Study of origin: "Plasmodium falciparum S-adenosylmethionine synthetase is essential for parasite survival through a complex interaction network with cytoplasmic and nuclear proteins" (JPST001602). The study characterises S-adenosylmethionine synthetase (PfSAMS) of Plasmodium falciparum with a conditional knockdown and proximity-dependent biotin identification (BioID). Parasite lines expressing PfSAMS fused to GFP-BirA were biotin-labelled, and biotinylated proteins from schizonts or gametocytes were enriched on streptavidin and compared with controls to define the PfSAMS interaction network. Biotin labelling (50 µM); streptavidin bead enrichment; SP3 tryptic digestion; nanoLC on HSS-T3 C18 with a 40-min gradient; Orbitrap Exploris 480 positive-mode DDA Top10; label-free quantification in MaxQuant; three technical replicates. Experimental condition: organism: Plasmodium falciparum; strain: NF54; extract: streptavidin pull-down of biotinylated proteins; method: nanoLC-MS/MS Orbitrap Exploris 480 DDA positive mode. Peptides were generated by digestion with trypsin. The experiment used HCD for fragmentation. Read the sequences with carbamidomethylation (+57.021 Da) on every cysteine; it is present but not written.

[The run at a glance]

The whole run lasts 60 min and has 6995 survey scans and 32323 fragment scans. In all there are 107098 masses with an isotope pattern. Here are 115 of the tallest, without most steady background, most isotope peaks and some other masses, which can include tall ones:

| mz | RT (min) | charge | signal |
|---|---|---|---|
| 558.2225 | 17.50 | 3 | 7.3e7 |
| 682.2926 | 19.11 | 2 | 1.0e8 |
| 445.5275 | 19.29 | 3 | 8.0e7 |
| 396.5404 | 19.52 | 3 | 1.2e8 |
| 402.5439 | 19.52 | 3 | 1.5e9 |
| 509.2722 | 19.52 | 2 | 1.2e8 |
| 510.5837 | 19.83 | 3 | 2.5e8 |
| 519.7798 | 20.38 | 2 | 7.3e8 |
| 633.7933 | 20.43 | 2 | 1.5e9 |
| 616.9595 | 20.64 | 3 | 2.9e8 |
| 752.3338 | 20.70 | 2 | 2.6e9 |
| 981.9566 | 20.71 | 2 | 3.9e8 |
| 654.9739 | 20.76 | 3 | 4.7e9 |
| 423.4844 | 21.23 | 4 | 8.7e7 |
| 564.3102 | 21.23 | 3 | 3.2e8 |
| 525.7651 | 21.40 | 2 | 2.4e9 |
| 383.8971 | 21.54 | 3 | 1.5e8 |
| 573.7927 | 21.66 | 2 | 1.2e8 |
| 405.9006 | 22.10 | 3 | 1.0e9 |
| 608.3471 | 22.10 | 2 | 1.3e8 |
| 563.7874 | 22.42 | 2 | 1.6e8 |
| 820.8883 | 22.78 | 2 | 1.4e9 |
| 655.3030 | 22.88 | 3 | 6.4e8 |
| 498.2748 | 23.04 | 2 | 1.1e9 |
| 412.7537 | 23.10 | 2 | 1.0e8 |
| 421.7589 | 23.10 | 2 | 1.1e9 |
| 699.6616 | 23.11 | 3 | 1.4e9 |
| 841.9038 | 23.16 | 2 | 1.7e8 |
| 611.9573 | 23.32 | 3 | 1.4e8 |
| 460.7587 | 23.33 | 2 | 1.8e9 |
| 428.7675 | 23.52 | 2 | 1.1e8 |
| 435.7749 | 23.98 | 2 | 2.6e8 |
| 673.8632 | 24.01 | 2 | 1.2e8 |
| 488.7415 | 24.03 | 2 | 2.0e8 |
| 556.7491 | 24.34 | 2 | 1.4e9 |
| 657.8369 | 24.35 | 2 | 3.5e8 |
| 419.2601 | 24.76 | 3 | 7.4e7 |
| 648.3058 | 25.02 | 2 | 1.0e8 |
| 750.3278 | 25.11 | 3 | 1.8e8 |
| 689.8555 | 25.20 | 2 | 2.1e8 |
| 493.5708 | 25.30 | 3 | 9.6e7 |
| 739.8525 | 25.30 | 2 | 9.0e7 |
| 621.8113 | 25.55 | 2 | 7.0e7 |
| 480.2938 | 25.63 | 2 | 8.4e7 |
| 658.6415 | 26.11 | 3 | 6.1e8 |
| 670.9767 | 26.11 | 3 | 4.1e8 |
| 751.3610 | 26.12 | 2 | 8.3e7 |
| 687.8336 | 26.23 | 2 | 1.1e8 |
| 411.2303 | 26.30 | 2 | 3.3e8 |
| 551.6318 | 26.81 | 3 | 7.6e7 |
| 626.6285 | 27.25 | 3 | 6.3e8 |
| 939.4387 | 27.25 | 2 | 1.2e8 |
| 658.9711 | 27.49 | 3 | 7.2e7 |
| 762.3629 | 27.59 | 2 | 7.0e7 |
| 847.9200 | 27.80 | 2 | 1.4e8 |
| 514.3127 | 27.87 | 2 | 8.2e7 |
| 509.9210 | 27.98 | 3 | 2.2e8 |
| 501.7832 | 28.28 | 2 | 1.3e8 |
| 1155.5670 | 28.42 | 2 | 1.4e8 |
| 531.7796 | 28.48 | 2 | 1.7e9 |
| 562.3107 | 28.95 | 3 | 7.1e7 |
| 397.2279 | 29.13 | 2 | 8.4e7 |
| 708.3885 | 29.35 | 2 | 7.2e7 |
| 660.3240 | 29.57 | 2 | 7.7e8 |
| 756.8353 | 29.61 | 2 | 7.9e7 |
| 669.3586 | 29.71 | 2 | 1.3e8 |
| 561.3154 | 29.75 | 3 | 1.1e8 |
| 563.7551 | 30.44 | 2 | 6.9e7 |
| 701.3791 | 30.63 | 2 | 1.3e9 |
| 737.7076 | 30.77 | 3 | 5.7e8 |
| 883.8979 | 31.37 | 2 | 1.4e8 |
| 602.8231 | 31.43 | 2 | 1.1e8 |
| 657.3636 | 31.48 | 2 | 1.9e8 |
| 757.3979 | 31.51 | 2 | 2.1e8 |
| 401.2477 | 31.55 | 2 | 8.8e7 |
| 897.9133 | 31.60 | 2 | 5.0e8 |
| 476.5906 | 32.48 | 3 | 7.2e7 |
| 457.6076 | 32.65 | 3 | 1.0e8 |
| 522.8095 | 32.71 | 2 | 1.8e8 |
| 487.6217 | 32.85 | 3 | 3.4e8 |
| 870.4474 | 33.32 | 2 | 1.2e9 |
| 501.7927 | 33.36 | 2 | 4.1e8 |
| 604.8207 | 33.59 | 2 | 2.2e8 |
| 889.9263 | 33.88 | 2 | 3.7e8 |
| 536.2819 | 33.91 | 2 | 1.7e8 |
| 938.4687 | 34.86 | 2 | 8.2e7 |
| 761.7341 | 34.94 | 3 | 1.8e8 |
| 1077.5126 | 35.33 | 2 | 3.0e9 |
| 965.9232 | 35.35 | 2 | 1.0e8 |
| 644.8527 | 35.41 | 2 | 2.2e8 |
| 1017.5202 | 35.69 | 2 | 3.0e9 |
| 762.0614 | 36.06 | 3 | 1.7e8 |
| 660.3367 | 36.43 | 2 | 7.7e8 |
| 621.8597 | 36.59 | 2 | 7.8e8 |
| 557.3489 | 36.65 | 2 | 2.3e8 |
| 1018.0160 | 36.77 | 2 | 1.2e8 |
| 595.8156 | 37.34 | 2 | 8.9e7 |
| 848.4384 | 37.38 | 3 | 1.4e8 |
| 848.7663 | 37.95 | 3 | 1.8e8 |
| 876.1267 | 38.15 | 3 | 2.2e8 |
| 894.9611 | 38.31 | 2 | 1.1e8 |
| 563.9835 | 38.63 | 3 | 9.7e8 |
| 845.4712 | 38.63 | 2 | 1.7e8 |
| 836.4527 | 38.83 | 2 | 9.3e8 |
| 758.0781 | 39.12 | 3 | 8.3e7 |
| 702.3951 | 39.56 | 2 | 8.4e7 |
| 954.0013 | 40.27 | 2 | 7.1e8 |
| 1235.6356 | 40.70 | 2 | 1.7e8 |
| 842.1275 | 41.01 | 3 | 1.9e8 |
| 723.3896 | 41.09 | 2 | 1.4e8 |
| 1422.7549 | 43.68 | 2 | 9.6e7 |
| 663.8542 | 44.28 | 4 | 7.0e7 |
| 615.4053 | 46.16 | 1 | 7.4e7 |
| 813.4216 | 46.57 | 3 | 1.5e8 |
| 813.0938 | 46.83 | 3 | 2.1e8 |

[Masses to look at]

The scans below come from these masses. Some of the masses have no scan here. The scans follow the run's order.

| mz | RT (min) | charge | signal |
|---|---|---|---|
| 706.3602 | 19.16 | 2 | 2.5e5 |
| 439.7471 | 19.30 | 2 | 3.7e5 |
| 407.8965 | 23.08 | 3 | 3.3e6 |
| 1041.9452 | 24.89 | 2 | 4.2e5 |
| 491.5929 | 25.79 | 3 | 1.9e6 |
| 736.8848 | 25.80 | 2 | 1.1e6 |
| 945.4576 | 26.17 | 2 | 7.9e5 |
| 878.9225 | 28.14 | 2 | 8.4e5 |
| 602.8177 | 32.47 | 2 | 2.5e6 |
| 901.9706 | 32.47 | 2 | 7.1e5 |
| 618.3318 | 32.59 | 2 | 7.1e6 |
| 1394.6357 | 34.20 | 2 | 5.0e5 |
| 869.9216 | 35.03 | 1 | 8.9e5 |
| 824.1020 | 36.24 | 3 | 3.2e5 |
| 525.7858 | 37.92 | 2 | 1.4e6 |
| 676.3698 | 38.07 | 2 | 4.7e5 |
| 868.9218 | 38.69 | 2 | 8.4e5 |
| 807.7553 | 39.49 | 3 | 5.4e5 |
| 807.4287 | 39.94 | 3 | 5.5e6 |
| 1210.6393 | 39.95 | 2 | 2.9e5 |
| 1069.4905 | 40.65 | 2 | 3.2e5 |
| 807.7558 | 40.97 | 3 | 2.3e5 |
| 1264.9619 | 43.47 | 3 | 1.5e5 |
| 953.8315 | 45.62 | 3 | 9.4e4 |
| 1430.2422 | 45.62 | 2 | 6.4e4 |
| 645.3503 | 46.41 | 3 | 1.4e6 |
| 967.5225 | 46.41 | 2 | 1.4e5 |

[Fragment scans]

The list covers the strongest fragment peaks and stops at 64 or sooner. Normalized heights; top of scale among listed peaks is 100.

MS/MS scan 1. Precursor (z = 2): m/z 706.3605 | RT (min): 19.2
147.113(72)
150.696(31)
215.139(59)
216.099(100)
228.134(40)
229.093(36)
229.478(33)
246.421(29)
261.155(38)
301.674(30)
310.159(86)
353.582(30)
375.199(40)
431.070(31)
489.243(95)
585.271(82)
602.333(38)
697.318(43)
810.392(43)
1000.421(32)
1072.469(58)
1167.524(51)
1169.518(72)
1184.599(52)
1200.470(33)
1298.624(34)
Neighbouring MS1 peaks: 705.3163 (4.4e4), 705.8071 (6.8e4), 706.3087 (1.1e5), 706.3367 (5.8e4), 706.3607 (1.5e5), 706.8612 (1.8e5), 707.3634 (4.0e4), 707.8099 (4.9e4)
Ranking:
  INNNK[Biotin]INNNK	90%
Peak annotations: y1 = 147.113, b2 = 228.134, y2 = 261.155, y3 = 375.199, y4 = 489.243, y5 = 602.333, b5 = 810.392, y8 = 1184.599, y9 = 1298.624

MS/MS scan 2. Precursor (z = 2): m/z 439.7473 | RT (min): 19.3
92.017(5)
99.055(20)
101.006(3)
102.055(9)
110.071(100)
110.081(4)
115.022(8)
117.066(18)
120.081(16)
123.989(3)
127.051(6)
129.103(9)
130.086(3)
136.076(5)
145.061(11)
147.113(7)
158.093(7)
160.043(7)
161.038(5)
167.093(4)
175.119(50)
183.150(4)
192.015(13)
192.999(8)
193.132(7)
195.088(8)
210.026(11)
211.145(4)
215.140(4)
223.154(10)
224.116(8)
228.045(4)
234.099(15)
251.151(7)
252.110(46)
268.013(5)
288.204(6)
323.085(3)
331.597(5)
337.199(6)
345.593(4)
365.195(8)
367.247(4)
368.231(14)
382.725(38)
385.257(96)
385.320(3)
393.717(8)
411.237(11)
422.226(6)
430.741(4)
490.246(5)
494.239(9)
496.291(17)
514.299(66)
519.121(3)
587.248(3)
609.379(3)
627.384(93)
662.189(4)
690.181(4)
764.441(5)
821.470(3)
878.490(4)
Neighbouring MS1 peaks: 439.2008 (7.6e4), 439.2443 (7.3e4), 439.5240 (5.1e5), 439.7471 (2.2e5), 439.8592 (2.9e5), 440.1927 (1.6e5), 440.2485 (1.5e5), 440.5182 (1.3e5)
Ranking:
  HNELPLR	45%
  HENLPLR	5%
  something else	50%
Peak annotations (top candidate): imm E = 102.055, imm H = 110.071, y1-NH3 = 158.093, y1 = 175.119, internal LP-CO = 183.150, internal LP = 211.145, a2 = 224.116, b2-H2O = 234.099, b2 = 252.110, y2 = 288.204, y3-H2O = 367.247, y3-NH3 = 368.231, y3 = 385.257, prec-H2O++ = 430.741, b4 = 494.239, y5-H2O = 609.379, y5 = 627.384, prec = 878.490

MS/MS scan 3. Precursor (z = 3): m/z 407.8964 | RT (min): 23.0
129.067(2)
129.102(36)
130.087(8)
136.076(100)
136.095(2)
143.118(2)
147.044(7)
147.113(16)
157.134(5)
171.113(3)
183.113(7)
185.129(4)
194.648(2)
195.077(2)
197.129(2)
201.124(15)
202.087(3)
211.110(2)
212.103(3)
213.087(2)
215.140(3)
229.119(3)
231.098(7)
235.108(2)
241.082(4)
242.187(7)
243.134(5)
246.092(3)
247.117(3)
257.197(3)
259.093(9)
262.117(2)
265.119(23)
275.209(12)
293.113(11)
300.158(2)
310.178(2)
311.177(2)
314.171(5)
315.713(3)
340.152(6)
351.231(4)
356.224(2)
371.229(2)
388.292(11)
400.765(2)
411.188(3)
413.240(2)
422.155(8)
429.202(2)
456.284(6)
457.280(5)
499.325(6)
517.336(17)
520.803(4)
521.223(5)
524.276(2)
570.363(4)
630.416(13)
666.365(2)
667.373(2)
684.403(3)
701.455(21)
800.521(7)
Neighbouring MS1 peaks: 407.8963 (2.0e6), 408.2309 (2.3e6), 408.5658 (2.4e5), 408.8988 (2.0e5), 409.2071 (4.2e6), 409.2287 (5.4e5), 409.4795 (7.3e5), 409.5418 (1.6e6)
Ranking:
  YEEVALEIKK	99%
Peak annotations: y1-H2O = 129.102, y1-NH3 = 130.087, imm Y = 136.076, internal VA-CO = 143.118, y1 = 147.113, internal AL-CO = 157.134, internal VA = 171.113, internal AL = 185.129, y3++ = 194.648, internal EV-CO = 201.124, internal EV-H2O = 211.110, internal LE-CO = 215.140, internal EV = 229.119, internal EE-CO = 231.098, internal EE-H2O = 241.082, internal IK = 242.187, internal LE = 243.134, y2-H2O = 257.197, internal EE = 259.093, a2 = 265.119, y2 = 275.209, b2 = 293.113, internal EVA = 300.158, internal ALE = 314.171, y5++ = 315.713, y6++ = 351.231, internal EIK = 371.229, y3 = 388.292, y7++ = 400.765, internal EVAL = 413.240, b3 = 422.155, y8-H2O++ = 456.284, y4-H2O = 499.325, y4 = 517.336, y9-H2O++ = 520.803, b4 = 521.223, y5 = 630.416, y6 = 701.455, y7 = 800.521

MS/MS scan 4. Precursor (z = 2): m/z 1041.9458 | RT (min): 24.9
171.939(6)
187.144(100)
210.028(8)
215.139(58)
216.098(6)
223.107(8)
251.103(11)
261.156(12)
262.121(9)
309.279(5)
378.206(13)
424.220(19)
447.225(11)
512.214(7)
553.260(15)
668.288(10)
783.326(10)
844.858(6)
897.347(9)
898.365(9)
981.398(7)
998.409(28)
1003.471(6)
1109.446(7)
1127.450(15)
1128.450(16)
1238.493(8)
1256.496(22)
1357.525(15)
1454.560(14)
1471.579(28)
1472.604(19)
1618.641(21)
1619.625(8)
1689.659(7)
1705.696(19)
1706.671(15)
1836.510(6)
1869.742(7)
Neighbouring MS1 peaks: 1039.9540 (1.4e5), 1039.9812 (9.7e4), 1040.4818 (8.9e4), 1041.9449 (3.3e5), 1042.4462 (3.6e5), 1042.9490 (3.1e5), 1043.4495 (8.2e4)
Ranking:
  TIYSFNTEETNDDEYNK	99%
Peak annotations: a2 = 187.144, b2 = 215.139, internal NT = 216.098, internal YS-CO = 223.107, internal YS = 251.103, y2 = 261.156, internal FN = 262.121, b3 = 378.206, y3 = 424.220, b4-H2O = 447.225, internal YSFN = 512.214, y4 = 553.260, y5 = 668.288, y6 = 783.326, y7 = 897.347, y8-NH3 = 981.398, y8 = 998.409, y9-H2O = 1109.446, y9 = 1127.450, y9 M+1 = 1128.450, y10-H2O = 1238.493, y10 = 1256.496, y11 = 1357.525, y12-NH3 = 1454.560, y12 = 1471.579, y13 = 1618.641, y14 = 1705.696

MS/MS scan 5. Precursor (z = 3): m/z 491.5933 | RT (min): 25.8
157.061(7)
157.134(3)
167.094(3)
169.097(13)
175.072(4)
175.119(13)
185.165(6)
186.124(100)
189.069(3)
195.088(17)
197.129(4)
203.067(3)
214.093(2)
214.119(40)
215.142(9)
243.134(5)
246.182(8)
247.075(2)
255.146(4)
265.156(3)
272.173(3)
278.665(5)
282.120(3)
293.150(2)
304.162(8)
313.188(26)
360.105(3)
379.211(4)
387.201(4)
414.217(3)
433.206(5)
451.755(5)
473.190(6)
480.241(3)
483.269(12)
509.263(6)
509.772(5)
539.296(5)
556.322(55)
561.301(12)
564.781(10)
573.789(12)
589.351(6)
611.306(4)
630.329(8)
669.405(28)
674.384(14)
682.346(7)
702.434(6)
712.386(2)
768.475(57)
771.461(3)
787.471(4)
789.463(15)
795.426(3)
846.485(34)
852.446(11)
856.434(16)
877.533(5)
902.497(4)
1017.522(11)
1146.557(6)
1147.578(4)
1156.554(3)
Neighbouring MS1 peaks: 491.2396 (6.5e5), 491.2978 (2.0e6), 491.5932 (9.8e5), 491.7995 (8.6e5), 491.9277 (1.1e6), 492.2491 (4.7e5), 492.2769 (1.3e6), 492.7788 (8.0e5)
Ranking:
  NVIEDDIIKEER	99%
Peak annotations: y1 = 175.119, a2 = 186.124, b2 = 214.119, y2 = 304.162, internal EDD = 360.105, y3 = 433.206, y7++ = 451.755, internal IEDD = 473.190, y8++ = 509.263, y4 = 561.301, y9-H2O++ = 564.781, y9++ = 573.789, y10++ = 630.329, y5 = 674.384, y6 = 787.471, y7 = 902.497, y8 = 1017.522, y9 = 1146.557
Likely interfering peptide: HGSLGFLPR (2+, m/z 492.28): b2 = 195.088, y2 = 272.173, b3 = 282.120, y6 = 702.434, y7 = 789.463, y8 = 846.485

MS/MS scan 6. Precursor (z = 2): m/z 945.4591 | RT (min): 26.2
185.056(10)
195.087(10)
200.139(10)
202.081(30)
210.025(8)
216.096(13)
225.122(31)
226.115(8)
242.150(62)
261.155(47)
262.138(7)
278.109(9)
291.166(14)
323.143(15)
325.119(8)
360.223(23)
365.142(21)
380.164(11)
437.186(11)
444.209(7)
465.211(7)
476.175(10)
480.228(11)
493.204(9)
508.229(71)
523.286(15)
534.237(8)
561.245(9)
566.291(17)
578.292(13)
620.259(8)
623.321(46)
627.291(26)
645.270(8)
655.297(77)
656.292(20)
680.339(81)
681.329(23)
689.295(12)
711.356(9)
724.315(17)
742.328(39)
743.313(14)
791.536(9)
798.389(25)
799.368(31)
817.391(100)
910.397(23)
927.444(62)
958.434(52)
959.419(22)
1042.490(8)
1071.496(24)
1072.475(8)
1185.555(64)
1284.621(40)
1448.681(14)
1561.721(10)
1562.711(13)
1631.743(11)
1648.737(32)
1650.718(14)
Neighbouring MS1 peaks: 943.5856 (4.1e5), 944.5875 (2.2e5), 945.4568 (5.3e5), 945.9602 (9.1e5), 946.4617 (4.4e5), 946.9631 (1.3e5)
Ranking:
  LQSNYVNLCSSTYVNK	99%
Peak annotations: b2-NH3 = 225.122, b2 = 242.150, y2 = 261.155, y3 = 360.223, internal SNY = 365.142, internal QSNY = 493.204, y4 = 523.286, y6 = 711.356, y7 = 798.389, y8 = 958.434, y9 = 1071.496, y10 = 1185.555, y11 = 1284.621, y13 = 1561.721, y13 M+1 = 1562.711, y14-NH3 = 1631.743, y14 = 1648.737

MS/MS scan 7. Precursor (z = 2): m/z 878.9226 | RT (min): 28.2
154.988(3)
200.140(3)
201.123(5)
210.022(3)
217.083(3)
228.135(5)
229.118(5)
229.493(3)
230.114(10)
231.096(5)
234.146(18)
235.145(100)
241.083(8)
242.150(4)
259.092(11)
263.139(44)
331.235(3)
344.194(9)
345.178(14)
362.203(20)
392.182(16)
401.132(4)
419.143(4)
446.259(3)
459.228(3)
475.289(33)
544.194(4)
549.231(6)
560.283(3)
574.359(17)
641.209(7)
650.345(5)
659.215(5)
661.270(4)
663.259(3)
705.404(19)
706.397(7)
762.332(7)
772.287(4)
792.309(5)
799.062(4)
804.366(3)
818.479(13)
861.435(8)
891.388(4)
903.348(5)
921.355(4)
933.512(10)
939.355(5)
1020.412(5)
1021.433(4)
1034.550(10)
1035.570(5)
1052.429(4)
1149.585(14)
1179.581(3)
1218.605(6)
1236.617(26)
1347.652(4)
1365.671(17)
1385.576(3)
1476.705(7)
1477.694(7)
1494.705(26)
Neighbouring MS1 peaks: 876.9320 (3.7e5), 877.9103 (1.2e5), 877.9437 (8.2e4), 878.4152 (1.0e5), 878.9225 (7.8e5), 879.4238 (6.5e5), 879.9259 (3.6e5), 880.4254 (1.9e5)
Ranking:
  YVEESDTDIMVIQSK	99%
Peak annotations: internal VE-CO = 201.123, internal ES = 217.083, internal VE = 229.118, y2 = 234.146, a2 = 235.145, internal EE-H2O = 241.083, internal IQ = 242.150, internal EE = 259.092, b2 = 263.139, y3-H2O = 344.194, y3-NH3 = 345.178, y3 = 362.203, b3 = 392.182, internal SDTD = 419.143, internal DIMV = 459.228, y4 = 475.289, y5 = 574.359, y6 = 705.404, y7 = 818.479, b8-H2O = 921.355, y8 = 933.512, b8 = 939.355, y9 = 1034.550, b9 = 1052.429, y10 = 1149.585, y11-H2O = 1218.605, y11 = 1236.617, y12-H2O = 1347.652, y12 = 1365.671, y13-H2O = 1476.705, y13-NH3 = 1477.694, y13 = 1494.705

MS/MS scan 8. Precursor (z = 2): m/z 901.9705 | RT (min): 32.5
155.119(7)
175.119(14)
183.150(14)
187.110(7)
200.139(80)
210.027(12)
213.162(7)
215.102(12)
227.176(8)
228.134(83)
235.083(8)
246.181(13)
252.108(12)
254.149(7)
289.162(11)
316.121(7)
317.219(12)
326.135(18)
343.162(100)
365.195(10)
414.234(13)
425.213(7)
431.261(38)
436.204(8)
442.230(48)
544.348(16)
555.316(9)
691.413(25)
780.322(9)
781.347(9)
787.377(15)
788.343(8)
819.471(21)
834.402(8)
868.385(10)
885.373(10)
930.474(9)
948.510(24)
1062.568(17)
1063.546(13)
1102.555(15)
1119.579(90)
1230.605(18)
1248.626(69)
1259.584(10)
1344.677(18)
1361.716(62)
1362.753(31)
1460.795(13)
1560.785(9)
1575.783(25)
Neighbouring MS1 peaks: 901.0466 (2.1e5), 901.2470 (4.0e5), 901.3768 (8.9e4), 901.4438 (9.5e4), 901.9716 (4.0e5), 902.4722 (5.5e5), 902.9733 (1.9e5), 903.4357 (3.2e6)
Ranking: no peptide assigned

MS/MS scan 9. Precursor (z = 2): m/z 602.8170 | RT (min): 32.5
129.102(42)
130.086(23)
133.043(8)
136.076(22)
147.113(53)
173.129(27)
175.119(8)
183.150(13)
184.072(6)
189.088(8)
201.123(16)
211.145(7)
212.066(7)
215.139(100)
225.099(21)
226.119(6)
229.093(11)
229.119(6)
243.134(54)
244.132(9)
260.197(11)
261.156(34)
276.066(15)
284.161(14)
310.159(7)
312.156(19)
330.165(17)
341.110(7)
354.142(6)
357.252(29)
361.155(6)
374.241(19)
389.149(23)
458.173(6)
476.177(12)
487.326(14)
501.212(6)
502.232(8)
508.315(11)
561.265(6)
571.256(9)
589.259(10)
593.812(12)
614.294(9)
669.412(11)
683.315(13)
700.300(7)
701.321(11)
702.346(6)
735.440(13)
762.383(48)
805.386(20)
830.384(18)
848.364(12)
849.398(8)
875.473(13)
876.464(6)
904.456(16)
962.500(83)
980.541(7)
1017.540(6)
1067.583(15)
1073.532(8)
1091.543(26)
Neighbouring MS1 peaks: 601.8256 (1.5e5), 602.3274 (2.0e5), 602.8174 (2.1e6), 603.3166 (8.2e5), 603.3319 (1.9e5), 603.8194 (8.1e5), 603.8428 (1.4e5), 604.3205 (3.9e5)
Ranking:
  IESICDLLNK	99%
Peak annotations: y1-H2O = 129.102, y1-NH3 = 130.086, imm C(cam) = 133.043, y1 = 147.113, internal SI-CO = 173.129, internal SI = 201.123, a2 = 215.139, internal DL = 229.119, b2 = 243.134, y2-NH3 = 244.132, y2 = 261.156, internal CD = 276.066, b3-H2O = 312.156, b3 = 330.165, internal SIC = 361.155, y3 = 374.241, internal ICD = 389.149, y4 = 487.326, internal ICDL = 502.232, prec-H2O++ = 593.812, b6-H2O = 700.300, y6 = 762.383, y7 = 875.473, y8 = 962.500, y9-H2O = 1073.532, y9 = 1091.543
Likely interfering peptide: HSEFISFPIK (2+, m/z 602.82): b2 = 225.099, y2 = 260.197, b3 = 354.142, y3 = 357.252, b4 = 501.212, b5 = 614.294, y8 = 980.541, y9 = 1067.583

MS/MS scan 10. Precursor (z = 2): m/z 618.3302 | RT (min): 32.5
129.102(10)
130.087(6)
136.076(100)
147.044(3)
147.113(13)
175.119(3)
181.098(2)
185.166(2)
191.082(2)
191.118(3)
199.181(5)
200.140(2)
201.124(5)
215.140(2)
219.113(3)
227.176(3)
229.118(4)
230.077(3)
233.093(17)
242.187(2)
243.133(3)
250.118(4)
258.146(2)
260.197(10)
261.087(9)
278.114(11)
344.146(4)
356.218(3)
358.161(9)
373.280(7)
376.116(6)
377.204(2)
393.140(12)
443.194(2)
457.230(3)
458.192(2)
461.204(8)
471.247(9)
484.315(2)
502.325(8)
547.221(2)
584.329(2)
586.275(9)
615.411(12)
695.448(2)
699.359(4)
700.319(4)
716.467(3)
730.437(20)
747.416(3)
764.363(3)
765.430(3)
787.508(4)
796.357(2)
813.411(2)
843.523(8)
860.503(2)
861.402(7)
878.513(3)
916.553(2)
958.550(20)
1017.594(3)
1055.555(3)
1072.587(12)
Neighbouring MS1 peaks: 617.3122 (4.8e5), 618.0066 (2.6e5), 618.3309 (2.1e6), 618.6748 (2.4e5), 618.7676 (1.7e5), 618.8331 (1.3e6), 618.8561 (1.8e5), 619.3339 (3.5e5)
Ranking:
  YNDLDIEIIK	99%
Peak annotations: y1-H2O = 129.102, y1-NH3 = 130.087, imm Y = 136.076, y1 = 147.113, internal II-CO = 199.181, internal DL-CO = 201.124, internal IE-CO = 215.140, internal II = 227.176, internal DL = 229.118, internal ND = 230.077, y2-H2O = 242.187, internal IE = 243.133, a2 = 250.118, y2 = 260.197, b2-NH3 = 261.087, b2 = 278.114, internal DLD = 344.146, internal IEI = 356.218, internal DIE = 358.161, y3 = 373.280, b3-NH3 = 376.116, b3 = 393.140, internal DLDI = 457.230, internal NDLD = 458.192, internal LDIE = 471.247, y4-H2O = 484.315, y4 = 502.325, y5 = 615.411, y6 = 730.437, y7 = 843.523, y8 = 958.550, y9-NH3 = 1055.555, y9 = 1072.587
Likely interfering peptide: FATEATITILR (2+, m/z 618.35): y1 = 175.119, b2 = 219.113, y6 = 716.467, y7 = 787.508, y8 = 916.553, y9 = 1017.594

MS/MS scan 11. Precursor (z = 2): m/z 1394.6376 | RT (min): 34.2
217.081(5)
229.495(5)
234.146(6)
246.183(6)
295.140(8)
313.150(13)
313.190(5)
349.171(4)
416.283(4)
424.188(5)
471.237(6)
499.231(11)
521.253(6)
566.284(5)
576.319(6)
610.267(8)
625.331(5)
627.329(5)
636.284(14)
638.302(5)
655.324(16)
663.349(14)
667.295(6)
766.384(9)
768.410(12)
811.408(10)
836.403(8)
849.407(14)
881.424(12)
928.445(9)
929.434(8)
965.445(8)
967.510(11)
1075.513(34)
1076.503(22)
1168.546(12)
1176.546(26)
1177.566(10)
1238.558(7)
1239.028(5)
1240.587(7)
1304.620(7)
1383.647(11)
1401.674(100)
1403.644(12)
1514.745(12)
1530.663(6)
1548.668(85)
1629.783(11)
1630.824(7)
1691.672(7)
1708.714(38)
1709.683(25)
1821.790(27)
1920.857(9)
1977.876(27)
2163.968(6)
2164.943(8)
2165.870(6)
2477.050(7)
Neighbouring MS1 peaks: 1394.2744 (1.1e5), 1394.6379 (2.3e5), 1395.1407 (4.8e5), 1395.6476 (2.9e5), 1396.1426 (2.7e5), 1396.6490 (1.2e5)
Ranking:
  ALQPSQWGVLCPCDTPEGESCGLVK	90%
Peak annotations: internal DT = 217.081, y2 = 246.183, internal QPS-H2O = 295.140, internal QPS = 313.150, b3 = 313.190, y4 = 416.283, internal QWGV = 471.237, internal PSQW = 499.231, y5 = 576.319, b6 = 625.331, internal PSQWGV = 655.324, y6 = 663.349, b7 = 811.408, y8 = 849.407, b9 = 967.510, y10 = 1075.513, y11 = 1176.546, y22++ = 1238.558, y14-H2O = 1530.663, y14 = 1548.668, y15-NH3 = 1691.672, y15 = 1708.714, y16 = 1821.790, y17 = 1920.857, y18 = 1977.876, y19 = 2163.968

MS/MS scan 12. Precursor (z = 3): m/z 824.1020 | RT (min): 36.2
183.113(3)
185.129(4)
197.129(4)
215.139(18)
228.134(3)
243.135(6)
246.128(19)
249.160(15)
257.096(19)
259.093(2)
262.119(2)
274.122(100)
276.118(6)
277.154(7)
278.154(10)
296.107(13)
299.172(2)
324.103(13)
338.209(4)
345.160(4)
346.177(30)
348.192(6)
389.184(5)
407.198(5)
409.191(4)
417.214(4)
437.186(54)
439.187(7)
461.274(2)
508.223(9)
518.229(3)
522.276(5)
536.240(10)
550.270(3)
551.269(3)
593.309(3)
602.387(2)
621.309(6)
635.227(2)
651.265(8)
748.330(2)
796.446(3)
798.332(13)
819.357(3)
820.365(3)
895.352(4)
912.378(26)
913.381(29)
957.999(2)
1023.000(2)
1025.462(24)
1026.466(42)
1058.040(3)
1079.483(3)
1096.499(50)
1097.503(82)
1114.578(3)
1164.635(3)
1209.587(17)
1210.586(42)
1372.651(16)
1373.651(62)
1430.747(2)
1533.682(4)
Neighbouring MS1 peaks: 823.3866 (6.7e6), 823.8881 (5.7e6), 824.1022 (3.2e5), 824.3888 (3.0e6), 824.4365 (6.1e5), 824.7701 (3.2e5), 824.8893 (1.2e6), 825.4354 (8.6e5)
Ranking:
  EILAESFIHNQNTEEISLAAIK	60%
  something else	40%
Peak annotations: a2 = 215.139, b2 = 243.135, b3-H2O = 338.209, y6 = 602.387, y17++ = 957.999, y19++ = 1058.040, y20++ = 1114.578, y13 = 1430.747
Likely interfering peptide: LCYIALNFDEEMK (2+, m/z 823.39): b2 = 274.122, y2 = 278.154, y3 = 407.198, b3 = 437.186, y4 = 536.240, b4 = 550.270, b5 = 621.309, y5 = 651.265, y6 = 798.332, y7 = 912.378, y8 = 1025.462, y9 = 1096.499, y10 = 1209.587, y11 = 1372.651

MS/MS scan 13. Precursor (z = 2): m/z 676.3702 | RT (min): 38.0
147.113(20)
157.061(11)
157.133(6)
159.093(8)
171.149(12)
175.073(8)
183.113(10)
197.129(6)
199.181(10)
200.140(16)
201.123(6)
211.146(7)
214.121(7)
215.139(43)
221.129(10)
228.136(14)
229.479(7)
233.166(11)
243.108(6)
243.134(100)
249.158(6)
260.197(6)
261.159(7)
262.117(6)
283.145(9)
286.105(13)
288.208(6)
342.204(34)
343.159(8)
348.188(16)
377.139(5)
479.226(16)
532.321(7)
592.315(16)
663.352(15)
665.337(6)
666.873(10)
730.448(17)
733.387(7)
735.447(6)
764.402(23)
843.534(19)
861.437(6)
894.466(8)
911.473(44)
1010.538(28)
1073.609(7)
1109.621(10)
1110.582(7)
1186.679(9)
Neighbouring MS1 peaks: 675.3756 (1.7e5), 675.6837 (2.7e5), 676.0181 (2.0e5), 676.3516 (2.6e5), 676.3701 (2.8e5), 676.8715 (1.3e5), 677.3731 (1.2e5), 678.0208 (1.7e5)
Ranking:
  LEVVFTALMNSK	99%
Peak annotations: y1 = 147.113, a2 = 215.139, b2 = 243.134, b3 = 342.204, y3 = 348.188, y4 = 479.226, y5 = 592.315, y6 = 663.352, y7 = 764.402, y8 = 911.473, y9 = 1010.538, y10 = 1109.621

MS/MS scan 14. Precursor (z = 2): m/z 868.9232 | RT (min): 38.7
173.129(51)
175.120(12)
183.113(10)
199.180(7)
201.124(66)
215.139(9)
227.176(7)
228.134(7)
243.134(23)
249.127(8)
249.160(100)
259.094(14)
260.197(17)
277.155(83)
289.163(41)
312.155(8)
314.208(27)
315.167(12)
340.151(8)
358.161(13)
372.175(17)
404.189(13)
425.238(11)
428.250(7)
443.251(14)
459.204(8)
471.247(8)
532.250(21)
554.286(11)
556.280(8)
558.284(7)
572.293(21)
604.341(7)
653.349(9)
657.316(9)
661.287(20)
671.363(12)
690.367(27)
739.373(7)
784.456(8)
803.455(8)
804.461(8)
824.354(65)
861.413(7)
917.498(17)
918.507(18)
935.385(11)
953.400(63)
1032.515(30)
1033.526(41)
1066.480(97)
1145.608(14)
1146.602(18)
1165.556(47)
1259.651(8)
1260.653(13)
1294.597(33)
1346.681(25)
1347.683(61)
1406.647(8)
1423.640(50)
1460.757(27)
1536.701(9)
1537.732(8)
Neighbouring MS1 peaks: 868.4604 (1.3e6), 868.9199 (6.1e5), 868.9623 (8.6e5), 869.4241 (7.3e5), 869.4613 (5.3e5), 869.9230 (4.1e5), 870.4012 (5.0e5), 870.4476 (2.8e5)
Ranking:
  SLIEEVLEYEQDNR	99%
Peak annotations: a2 = 173.129, y1 = 175.120, b2-H2O = 183.113, internal LI-CO = 199.180, b2 = 201.124, internal IE-CO = 215.139, internal LI = 227.176, internal IE = 243.134, internal EE = 259.094, y2 = 289.163, b3 = 314.208, internal EEV-H2O = 340.151, internal EEV = 358.161, internal IEE = 372.175, y3 = 404.189, b4-H2O = 425.238, b4 = 443.251, internal IEEV = 471.247, y4 = 532.250, b5-H2O = 554.286, b5 = 572.293, b6-H2O = 653.349, y5 = 661.287, b6 = 671.363, b7 = 784.456, y6 = 824.354, y7-H2O = 935.385, y7 = 953.400, y8 = 1066.480, y9 = 1165.556, y10 = 1294.597, y11 = 1423.640
Likely interfering peptide: LYISNLDNISDDILK (2+, m/z 868.46): y2 = 260.197, b2 = 277.155, y6 = 690.367, y7 = 803.455, y8 = 917.498, y10 = 1145.608, y11 = 1259.651, y12 = 1346.681

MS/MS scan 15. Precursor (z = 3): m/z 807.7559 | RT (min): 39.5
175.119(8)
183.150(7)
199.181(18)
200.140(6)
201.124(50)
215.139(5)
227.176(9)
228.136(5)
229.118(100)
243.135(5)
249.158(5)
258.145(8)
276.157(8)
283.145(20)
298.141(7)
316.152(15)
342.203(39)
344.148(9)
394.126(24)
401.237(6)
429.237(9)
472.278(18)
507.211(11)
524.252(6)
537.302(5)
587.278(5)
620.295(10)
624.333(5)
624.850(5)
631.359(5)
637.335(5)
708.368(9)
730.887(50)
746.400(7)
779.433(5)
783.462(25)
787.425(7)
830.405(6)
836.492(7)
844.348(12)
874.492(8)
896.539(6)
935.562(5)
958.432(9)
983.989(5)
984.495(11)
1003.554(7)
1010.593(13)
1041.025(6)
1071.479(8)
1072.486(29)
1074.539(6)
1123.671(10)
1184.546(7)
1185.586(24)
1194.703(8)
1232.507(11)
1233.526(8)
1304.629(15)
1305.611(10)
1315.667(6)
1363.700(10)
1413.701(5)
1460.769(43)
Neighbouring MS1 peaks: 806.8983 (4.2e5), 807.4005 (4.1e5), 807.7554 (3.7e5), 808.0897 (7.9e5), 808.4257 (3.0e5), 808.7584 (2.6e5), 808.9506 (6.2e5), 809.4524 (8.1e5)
Ranking:
  VELIDDYLPN[Deamidated]NFIKDEIIEK	85%
  VELIDDYLPNN[Deamidated]FIKDEIIEK	10%
Peak annotations (top candidate): internal LI-CO = 199.181, a2 = 201.124, internal EL-CO = 215.139, internal LI = 227.176, b2 = 229.118, internal EL = 243.135, y2-H2O = 258.145, y2 = 276.157, b3 = 342.203, internal IDD = 344.148, internal DDY = 394.126, y7-NH3++ = 429.237, internal IDDY = 507.211, y10++ = 624.850, y5 = 631.359, y12++ = 730.887, y6 = 746.400, y13++ = 787.425, b7-H2O = 830.405, y7 = 874.492, y16++ = 983.989, y16++ M+1 = 984.495, y11 = 1363.700, y12 = 1460.769

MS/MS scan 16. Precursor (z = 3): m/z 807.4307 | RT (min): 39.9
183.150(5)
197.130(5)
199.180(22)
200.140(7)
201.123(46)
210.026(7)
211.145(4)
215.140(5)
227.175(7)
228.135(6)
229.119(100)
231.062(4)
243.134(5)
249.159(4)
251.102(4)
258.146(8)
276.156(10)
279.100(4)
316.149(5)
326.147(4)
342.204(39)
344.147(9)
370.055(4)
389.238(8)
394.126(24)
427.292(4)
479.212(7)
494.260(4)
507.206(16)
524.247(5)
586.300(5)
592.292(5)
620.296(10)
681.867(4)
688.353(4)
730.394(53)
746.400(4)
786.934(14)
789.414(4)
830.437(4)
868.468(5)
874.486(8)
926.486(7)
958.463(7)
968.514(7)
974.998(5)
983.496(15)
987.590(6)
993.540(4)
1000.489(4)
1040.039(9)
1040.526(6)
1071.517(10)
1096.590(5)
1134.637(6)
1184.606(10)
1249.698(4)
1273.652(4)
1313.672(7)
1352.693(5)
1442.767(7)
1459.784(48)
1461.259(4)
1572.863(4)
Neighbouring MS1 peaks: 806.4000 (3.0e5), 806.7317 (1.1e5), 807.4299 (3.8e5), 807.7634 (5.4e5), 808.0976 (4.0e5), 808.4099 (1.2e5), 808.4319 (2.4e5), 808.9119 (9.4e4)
Compared with scan 15, this peptide measures about 0.98 Da lighter. The peaks in common include scan 15's b2, b3, y2, y6 and y7. Moved by the same mass, divided by the ion's charge: scan 15's y12 to 1459.784, y12++ to 730.394, y13++ to 786.934, y16++ to 983.496.
Ranking:
  VELIDDYLPNNFIKDEIIEK	99%
Peak annotations: internal LP-CO = 183.150, internal LI-CO = 199.180, a2 = 201.123, internal LP = 211.145, internal EL-CO = 215.140, internal LI = 227.175, b2 = 229.119, internal DD = 231.062, internal EL = 243.134, internal DY-CO = 251.102, y2-H2O = 258.146, y2 = 276.156, internal DY = 279.100, internal PNN = 326.147, b3 = 342.204, internal IDD = 344.147, y3 = 389.238, internal DDY = 394.126, internal IDDY = 507.206, internal PNNFI = 586.300, y11++ = 681.867, y12++ = 730.394, y6 = 746.400, y13++ = 786.934, y14++ = 868.468, y7 = 874.486, y16++ = 983.496, y17++ = 1040.039, b9-H2O = 1040.526, y18++ = 1096.590, y9 = 1134.637, y12-NH3 = 1442.767, y12 = 1459.784, y13 = 1572.863

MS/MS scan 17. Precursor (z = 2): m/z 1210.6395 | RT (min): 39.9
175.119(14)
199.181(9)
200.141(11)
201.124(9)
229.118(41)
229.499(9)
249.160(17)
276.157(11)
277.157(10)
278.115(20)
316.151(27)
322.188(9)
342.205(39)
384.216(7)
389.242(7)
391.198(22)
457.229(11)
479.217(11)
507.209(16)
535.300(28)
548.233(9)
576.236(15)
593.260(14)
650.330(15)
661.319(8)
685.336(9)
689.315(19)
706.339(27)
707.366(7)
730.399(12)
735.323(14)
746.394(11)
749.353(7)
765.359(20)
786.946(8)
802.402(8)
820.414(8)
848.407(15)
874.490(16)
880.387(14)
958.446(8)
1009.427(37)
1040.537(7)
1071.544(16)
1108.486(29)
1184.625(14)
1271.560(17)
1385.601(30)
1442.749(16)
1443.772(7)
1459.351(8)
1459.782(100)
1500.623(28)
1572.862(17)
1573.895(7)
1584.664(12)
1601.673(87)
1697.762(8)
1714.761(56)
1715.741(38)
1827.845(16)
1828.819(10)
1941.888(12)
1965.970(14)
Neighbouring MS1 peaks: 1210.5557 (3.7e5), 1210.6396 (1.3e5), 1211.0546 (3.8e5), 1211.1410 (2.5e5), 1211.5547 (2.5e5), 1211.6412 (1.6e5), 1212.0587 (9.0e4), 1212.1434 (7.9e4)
Same neutral mass as scan 16, in a different charge state and at about the same time. Recurring here: scan 16's y2, y3, y6, y7, y12, y12++, y13 and y13++.
Ranking:
  VELIDDYLPNNFIKDEIIEK	99%
Peak annotations: a2 = 201.124, b2 = 229.118, y2 = 276.157, b3 = 342.205, y3 = 389.242, internal LIDD = 457.229, internal IDDY = 507.209, b6 = 685.336, y12++ = 730.399, y6 = 746.394, y13++ = 786.946, a7 = 820.414, b7 = 848.407, y7 = 874.490, b9-H2O = 1040.537, y12-NH3 = 1442.749, y12 = 1459.782, y13 = 1572.862, y16 = 1965.970

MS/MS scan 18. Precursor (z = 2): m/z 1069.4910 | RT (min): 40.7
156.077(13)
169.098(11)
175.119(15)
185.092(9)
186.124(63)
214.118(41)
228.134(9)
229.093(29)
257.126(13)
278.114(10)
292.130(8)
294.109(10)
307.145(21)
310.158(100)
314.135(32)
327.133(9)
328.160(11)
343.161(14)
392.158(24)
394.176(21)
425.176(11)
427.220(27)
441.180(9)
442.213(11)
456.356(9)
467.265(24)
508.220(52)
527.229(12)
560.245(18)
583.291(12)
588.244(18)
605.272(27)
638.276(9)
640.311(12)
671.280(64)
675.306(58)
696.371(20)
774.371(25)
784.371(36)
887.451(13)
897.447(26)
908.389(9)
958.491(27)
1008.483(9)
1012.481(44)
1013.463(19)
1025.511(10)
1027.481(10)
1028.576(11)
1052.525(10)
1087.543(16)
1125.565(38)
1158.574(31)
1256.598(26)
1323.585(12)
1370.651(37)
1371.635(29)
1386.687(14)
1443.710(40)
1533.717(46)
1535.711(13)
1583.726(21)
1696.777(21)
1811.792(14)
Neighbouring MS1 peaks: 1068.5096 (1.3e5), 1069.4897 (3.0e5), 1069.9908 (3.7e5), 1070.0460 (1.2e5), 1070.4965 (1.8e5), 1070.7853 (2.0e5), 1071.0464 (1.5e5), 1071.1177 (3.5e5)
Ranking:
  NVNNYYNMLDLLYNSCK	99%
Peak annotations: a2 = 186.124, b2 = 214.118, internal NN = 229.093, internal NY = 278.114, y2 = 307.145, internal YY = 327.133, b3 = 328.160, internal NNY = 392.158, y3 = 394.176, b4-NH3 = 425.176, internal NYY = 441.180, b4 = 442.213, y4 = 508.220, b5-NH3 = 588.244, b5 = 605.272, y5 = 671.280, y6 = 784.371, y7 = 897.447, y8 = 1012.481, y9 = 1125.565, y10 = 1256.598, y11 = 1370.651, y12 = 1533.717, y13 = 1696.777

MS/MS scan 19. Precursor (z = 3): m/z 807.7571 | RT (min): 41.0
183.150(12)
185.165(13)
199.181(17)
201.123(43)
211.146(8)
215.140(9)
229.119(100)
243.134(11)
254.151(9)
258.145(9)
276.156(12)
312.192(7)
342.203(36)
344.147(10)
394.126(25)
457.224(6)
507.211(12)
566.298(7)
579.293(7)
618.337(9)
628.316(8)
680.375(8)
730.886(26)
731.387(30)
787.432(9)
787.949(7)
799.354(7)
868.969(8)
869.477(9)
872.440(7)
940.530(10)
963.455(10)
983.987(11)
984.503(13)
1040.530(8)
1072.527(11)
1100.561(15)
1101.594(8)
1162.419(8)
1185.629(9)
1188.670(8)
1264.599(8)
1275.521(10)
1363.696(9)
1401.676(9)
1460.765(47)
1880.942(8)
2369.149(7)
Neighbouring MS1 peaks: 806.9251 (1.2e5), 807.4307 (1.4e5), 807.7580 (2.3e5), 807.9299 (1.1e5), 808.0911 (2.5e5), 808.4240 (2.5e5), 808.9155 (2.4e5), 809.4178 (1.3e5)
Ranking:
  VELIDDYLPN[Deamidated]NFIKDEIIEK	45%
  VELIDDYLPNN[Deamidated]FIKDEIIEK	40%
  something else	15%
Peak annotations (top candidate): internal LP-CO = 183.150, a2 = 201.123, internal LP = 211.146, internal EL-CO = 215.140, b2 = 229.119, internal EL = 243.134, y2-H2O = 258.145, y2 = 276.156, b3 = 342.203, internal IDD = 344.147, internal DDY = 394.126, internal IDDY = 507.211, y12++ = 730.886, y12++ M+1 = 731.387, y13++ = 787.432, y16++ = 983.987, y17++ = 1040.530, y12 = 1460.765

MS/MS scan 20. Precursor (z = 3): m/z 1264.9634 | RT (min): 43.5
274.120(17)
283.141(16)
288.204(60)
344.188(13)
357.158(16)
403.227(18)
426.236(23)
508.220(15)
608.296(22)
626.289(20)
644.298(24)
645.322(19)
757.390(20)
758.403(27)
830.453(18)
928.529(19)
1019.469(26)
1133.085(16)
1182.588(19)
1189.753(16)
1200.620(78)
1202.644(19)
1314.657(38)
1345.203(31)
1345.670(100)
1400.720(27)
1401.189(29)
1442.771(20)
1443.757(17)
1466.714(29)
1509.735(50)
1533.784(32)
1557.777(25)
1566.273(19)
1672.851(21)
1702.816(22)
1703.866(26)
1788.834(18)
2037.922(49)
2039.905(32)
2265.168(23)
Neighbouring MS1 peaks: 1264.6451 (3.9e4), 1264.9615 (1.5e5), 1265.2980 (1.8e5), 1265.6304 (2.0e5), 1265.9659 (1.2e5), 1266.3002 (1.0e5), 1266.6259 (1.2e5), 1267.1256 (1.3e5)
Ranking:
  TSSLSWLSNQPTQVLISYDDDKNPCLQLWDLR	90%
Peak annotations: internal SW = 274.120, y2 = 288.204, y3 = 403.227, internal PTQV = 426.236, b6-H2O = 644.298, b7-H2O = 757.390, y6 = 830.453, y16++ = 1019.469, y9-H2O = 1182.588, y9 = 1200.620, y10 = 1314.657, b24++ = 1345.670, y11 = 1442.771, y25++ = 1509.735, y12 = 1557.777, y26++ = 1566.273, y28++ = 1702.816, y16 = 2037.922

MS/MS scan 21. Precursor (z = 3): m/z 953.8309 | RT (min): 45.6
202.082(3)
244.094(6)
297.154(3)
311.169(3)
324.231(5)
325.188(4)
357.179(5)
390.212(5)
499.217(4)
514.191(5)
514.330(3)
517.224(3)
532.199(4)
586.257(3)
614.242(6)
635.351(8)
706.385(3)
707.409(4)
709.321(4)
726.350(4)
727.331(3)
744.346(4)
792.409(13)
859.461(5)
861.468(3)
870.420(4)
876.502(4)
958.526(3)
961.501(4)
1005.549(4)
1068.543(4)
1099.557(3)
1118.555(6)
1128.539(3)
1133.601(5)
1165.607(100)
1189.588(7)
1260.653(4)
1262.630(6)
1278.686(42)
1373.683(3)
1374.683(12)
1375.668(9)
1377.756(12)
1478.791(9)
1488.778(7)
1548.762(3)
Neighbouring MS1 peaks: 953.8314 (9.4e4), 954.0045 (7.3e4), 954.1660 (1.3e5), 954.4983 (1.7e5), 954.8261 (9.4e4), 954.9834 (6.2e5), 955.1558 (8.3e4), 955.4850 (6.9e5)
Ranking:
  ENILQSYILSNPINAACVNELLTNR	90%
Peak annotations: b2 = 244.094, b3 = 357.179, y3 = 390.212, y7 = 859.461, y8 = 958.526, b8 = 961.501, y9 = 1118.555, y10 = 1189.588, y11 = 1260.653, y12 = 1374.683
Likely interfering peptide: NSNNTVLPYLPMLFER (2+, m/z 954.49): b2 = 202.082, y6 = 792.409, y9 = 1165.607, y10 = 1278.686, y11 = 1377.756

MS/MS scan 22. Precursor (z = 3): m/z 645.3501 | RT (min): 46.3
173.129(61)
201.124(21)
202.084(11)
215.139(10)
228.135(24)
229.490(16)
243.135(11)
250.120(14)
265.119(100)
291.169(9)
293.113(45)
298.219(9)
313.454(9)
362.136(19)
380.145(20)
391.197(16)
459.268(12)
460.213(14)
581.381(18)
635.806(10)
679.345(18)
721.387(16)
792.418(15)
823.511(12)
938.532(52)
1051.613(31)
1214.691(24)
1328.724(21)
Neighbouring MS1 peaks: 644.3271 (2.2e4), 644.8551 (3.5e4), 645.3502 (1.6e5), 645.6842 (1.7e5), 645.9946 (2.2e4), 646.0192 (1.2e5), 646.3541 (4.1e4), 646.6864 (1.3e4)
Ranking:
  YESILNYIDEIHAILK	99%
Peak annotations: internal SI-CO = 173.129, internal SI = 201.124, internal EI-CO = 215.139, internal LN = 228.135, internal EI = 243.135, a2 = 265.119, b2 = 293.113, b3-H2O = 362.136, b3 = 380.145, internal LNY = 391.197, y5 = 581.381, y7 = 823.511, y8 = 938.532, y9 = 1051.613, y10 = 1214.691, y11 = 1328.724

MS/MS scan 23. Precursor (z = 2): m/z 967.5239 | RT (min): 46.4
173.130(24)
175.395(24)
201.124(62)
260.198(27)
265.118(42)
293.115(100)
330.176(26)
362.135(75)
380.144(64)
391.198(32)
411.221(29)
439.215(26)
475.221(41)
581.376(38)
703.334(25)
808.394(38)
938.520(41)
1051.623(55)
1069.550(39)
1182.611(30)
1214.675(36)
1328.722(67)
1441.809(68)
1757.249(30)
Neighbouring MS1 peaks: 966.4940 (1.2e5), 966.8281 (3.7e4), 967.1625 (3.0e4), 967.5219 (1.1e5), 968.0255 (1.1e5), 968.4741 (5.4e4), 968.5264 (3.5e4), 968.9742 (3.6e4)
The same neutral mass as scan 22, at another charge and at about the same time. The peaks in common include scan 22's b2, b3, y5, y8, y9, y10 and y11.
Ranking:
  YESILNYIDEIHAILK	99%
Peak annotations: internal SI-CO = 173.130, internal SI = 201.124, y2 = 260.198, a2 = 265.118, b2 = 293.115, b3-H2O = 362.135, b3 = 380.144, internal LNY = 391.198, b4-H2O = 475.221, y5 = 581.376, b6-NH3 = 703.334, y8 = 938.520, y9 = 1051.623, y10 = 1214.675, y11 = 1328.722, y12 = 1441.809

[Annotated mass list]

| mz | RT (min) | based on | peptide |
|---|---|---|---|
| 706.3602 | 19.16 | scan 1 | INNNK[Biotin]INNNK |
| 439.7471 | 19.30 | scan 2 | HNELPLR (only a guess) |
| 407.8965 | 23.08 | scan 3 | YEEVALEIKK |
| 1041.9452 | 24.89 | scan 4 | TIYSFNTEETNDDEYNK |
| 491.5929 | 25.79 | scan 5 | NVIEDDIIKEER |
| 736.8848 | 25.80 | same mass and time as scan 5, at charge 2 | NVIEDDIIKEER |
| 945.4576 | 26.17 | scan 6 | LQSNYVNLCSSTYVNK |
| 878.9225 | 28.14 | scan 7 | YVEESDTDIMVIQSK |
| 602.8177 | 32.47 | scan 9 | IESICDLLNK |
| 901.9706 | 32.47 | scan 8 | unknown |
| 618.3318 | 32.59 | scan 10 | YNDLDIEIIK |
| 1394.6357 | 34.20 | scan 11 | ALQPSQWGVLCPCDTPEGESCGLVK |
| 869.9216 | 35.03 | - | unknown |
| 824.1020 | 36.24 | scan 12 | EILAESFIHNQNTEEISLAAIK (uncertain) |
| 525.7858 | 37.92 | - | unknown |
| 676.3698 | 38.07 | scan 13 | LEVVFTALMNSK |
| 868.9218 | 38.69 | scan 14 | SLIEEVLEYEQDNR |
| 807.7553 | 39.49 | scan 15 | VELIDDYLPN[Deamidated]NFIKDEIIEK (site uncertain) |
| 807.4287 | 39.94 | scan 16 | VELIDDYLPNNFIKDEIIEK |
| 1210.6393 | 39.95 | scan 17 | VELIDDYLPNNFIKDEIIEK |
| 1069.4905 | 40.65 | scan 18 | NVNNYYNMLDLLYNSCK |
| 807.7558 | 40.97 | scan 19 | VELIDDYLPN[Deamidated]NFIKDEIIEK (site uncertain) |
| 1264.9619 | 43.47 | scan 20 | TSSLSWLSNQPTQVLISYDDDKNPCLQLWDLR |
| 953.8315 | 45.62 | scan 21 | ENILQSYILSNPINAACVNELLTNR |
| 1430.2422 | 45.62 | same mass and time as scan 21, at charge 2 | ENILQSYILSNPINAACVNELLTNR |
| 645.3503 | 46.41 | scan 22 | YESILNYIDEIHAILK |
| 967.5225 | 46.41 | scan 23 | YESILNYIDEIHAILK |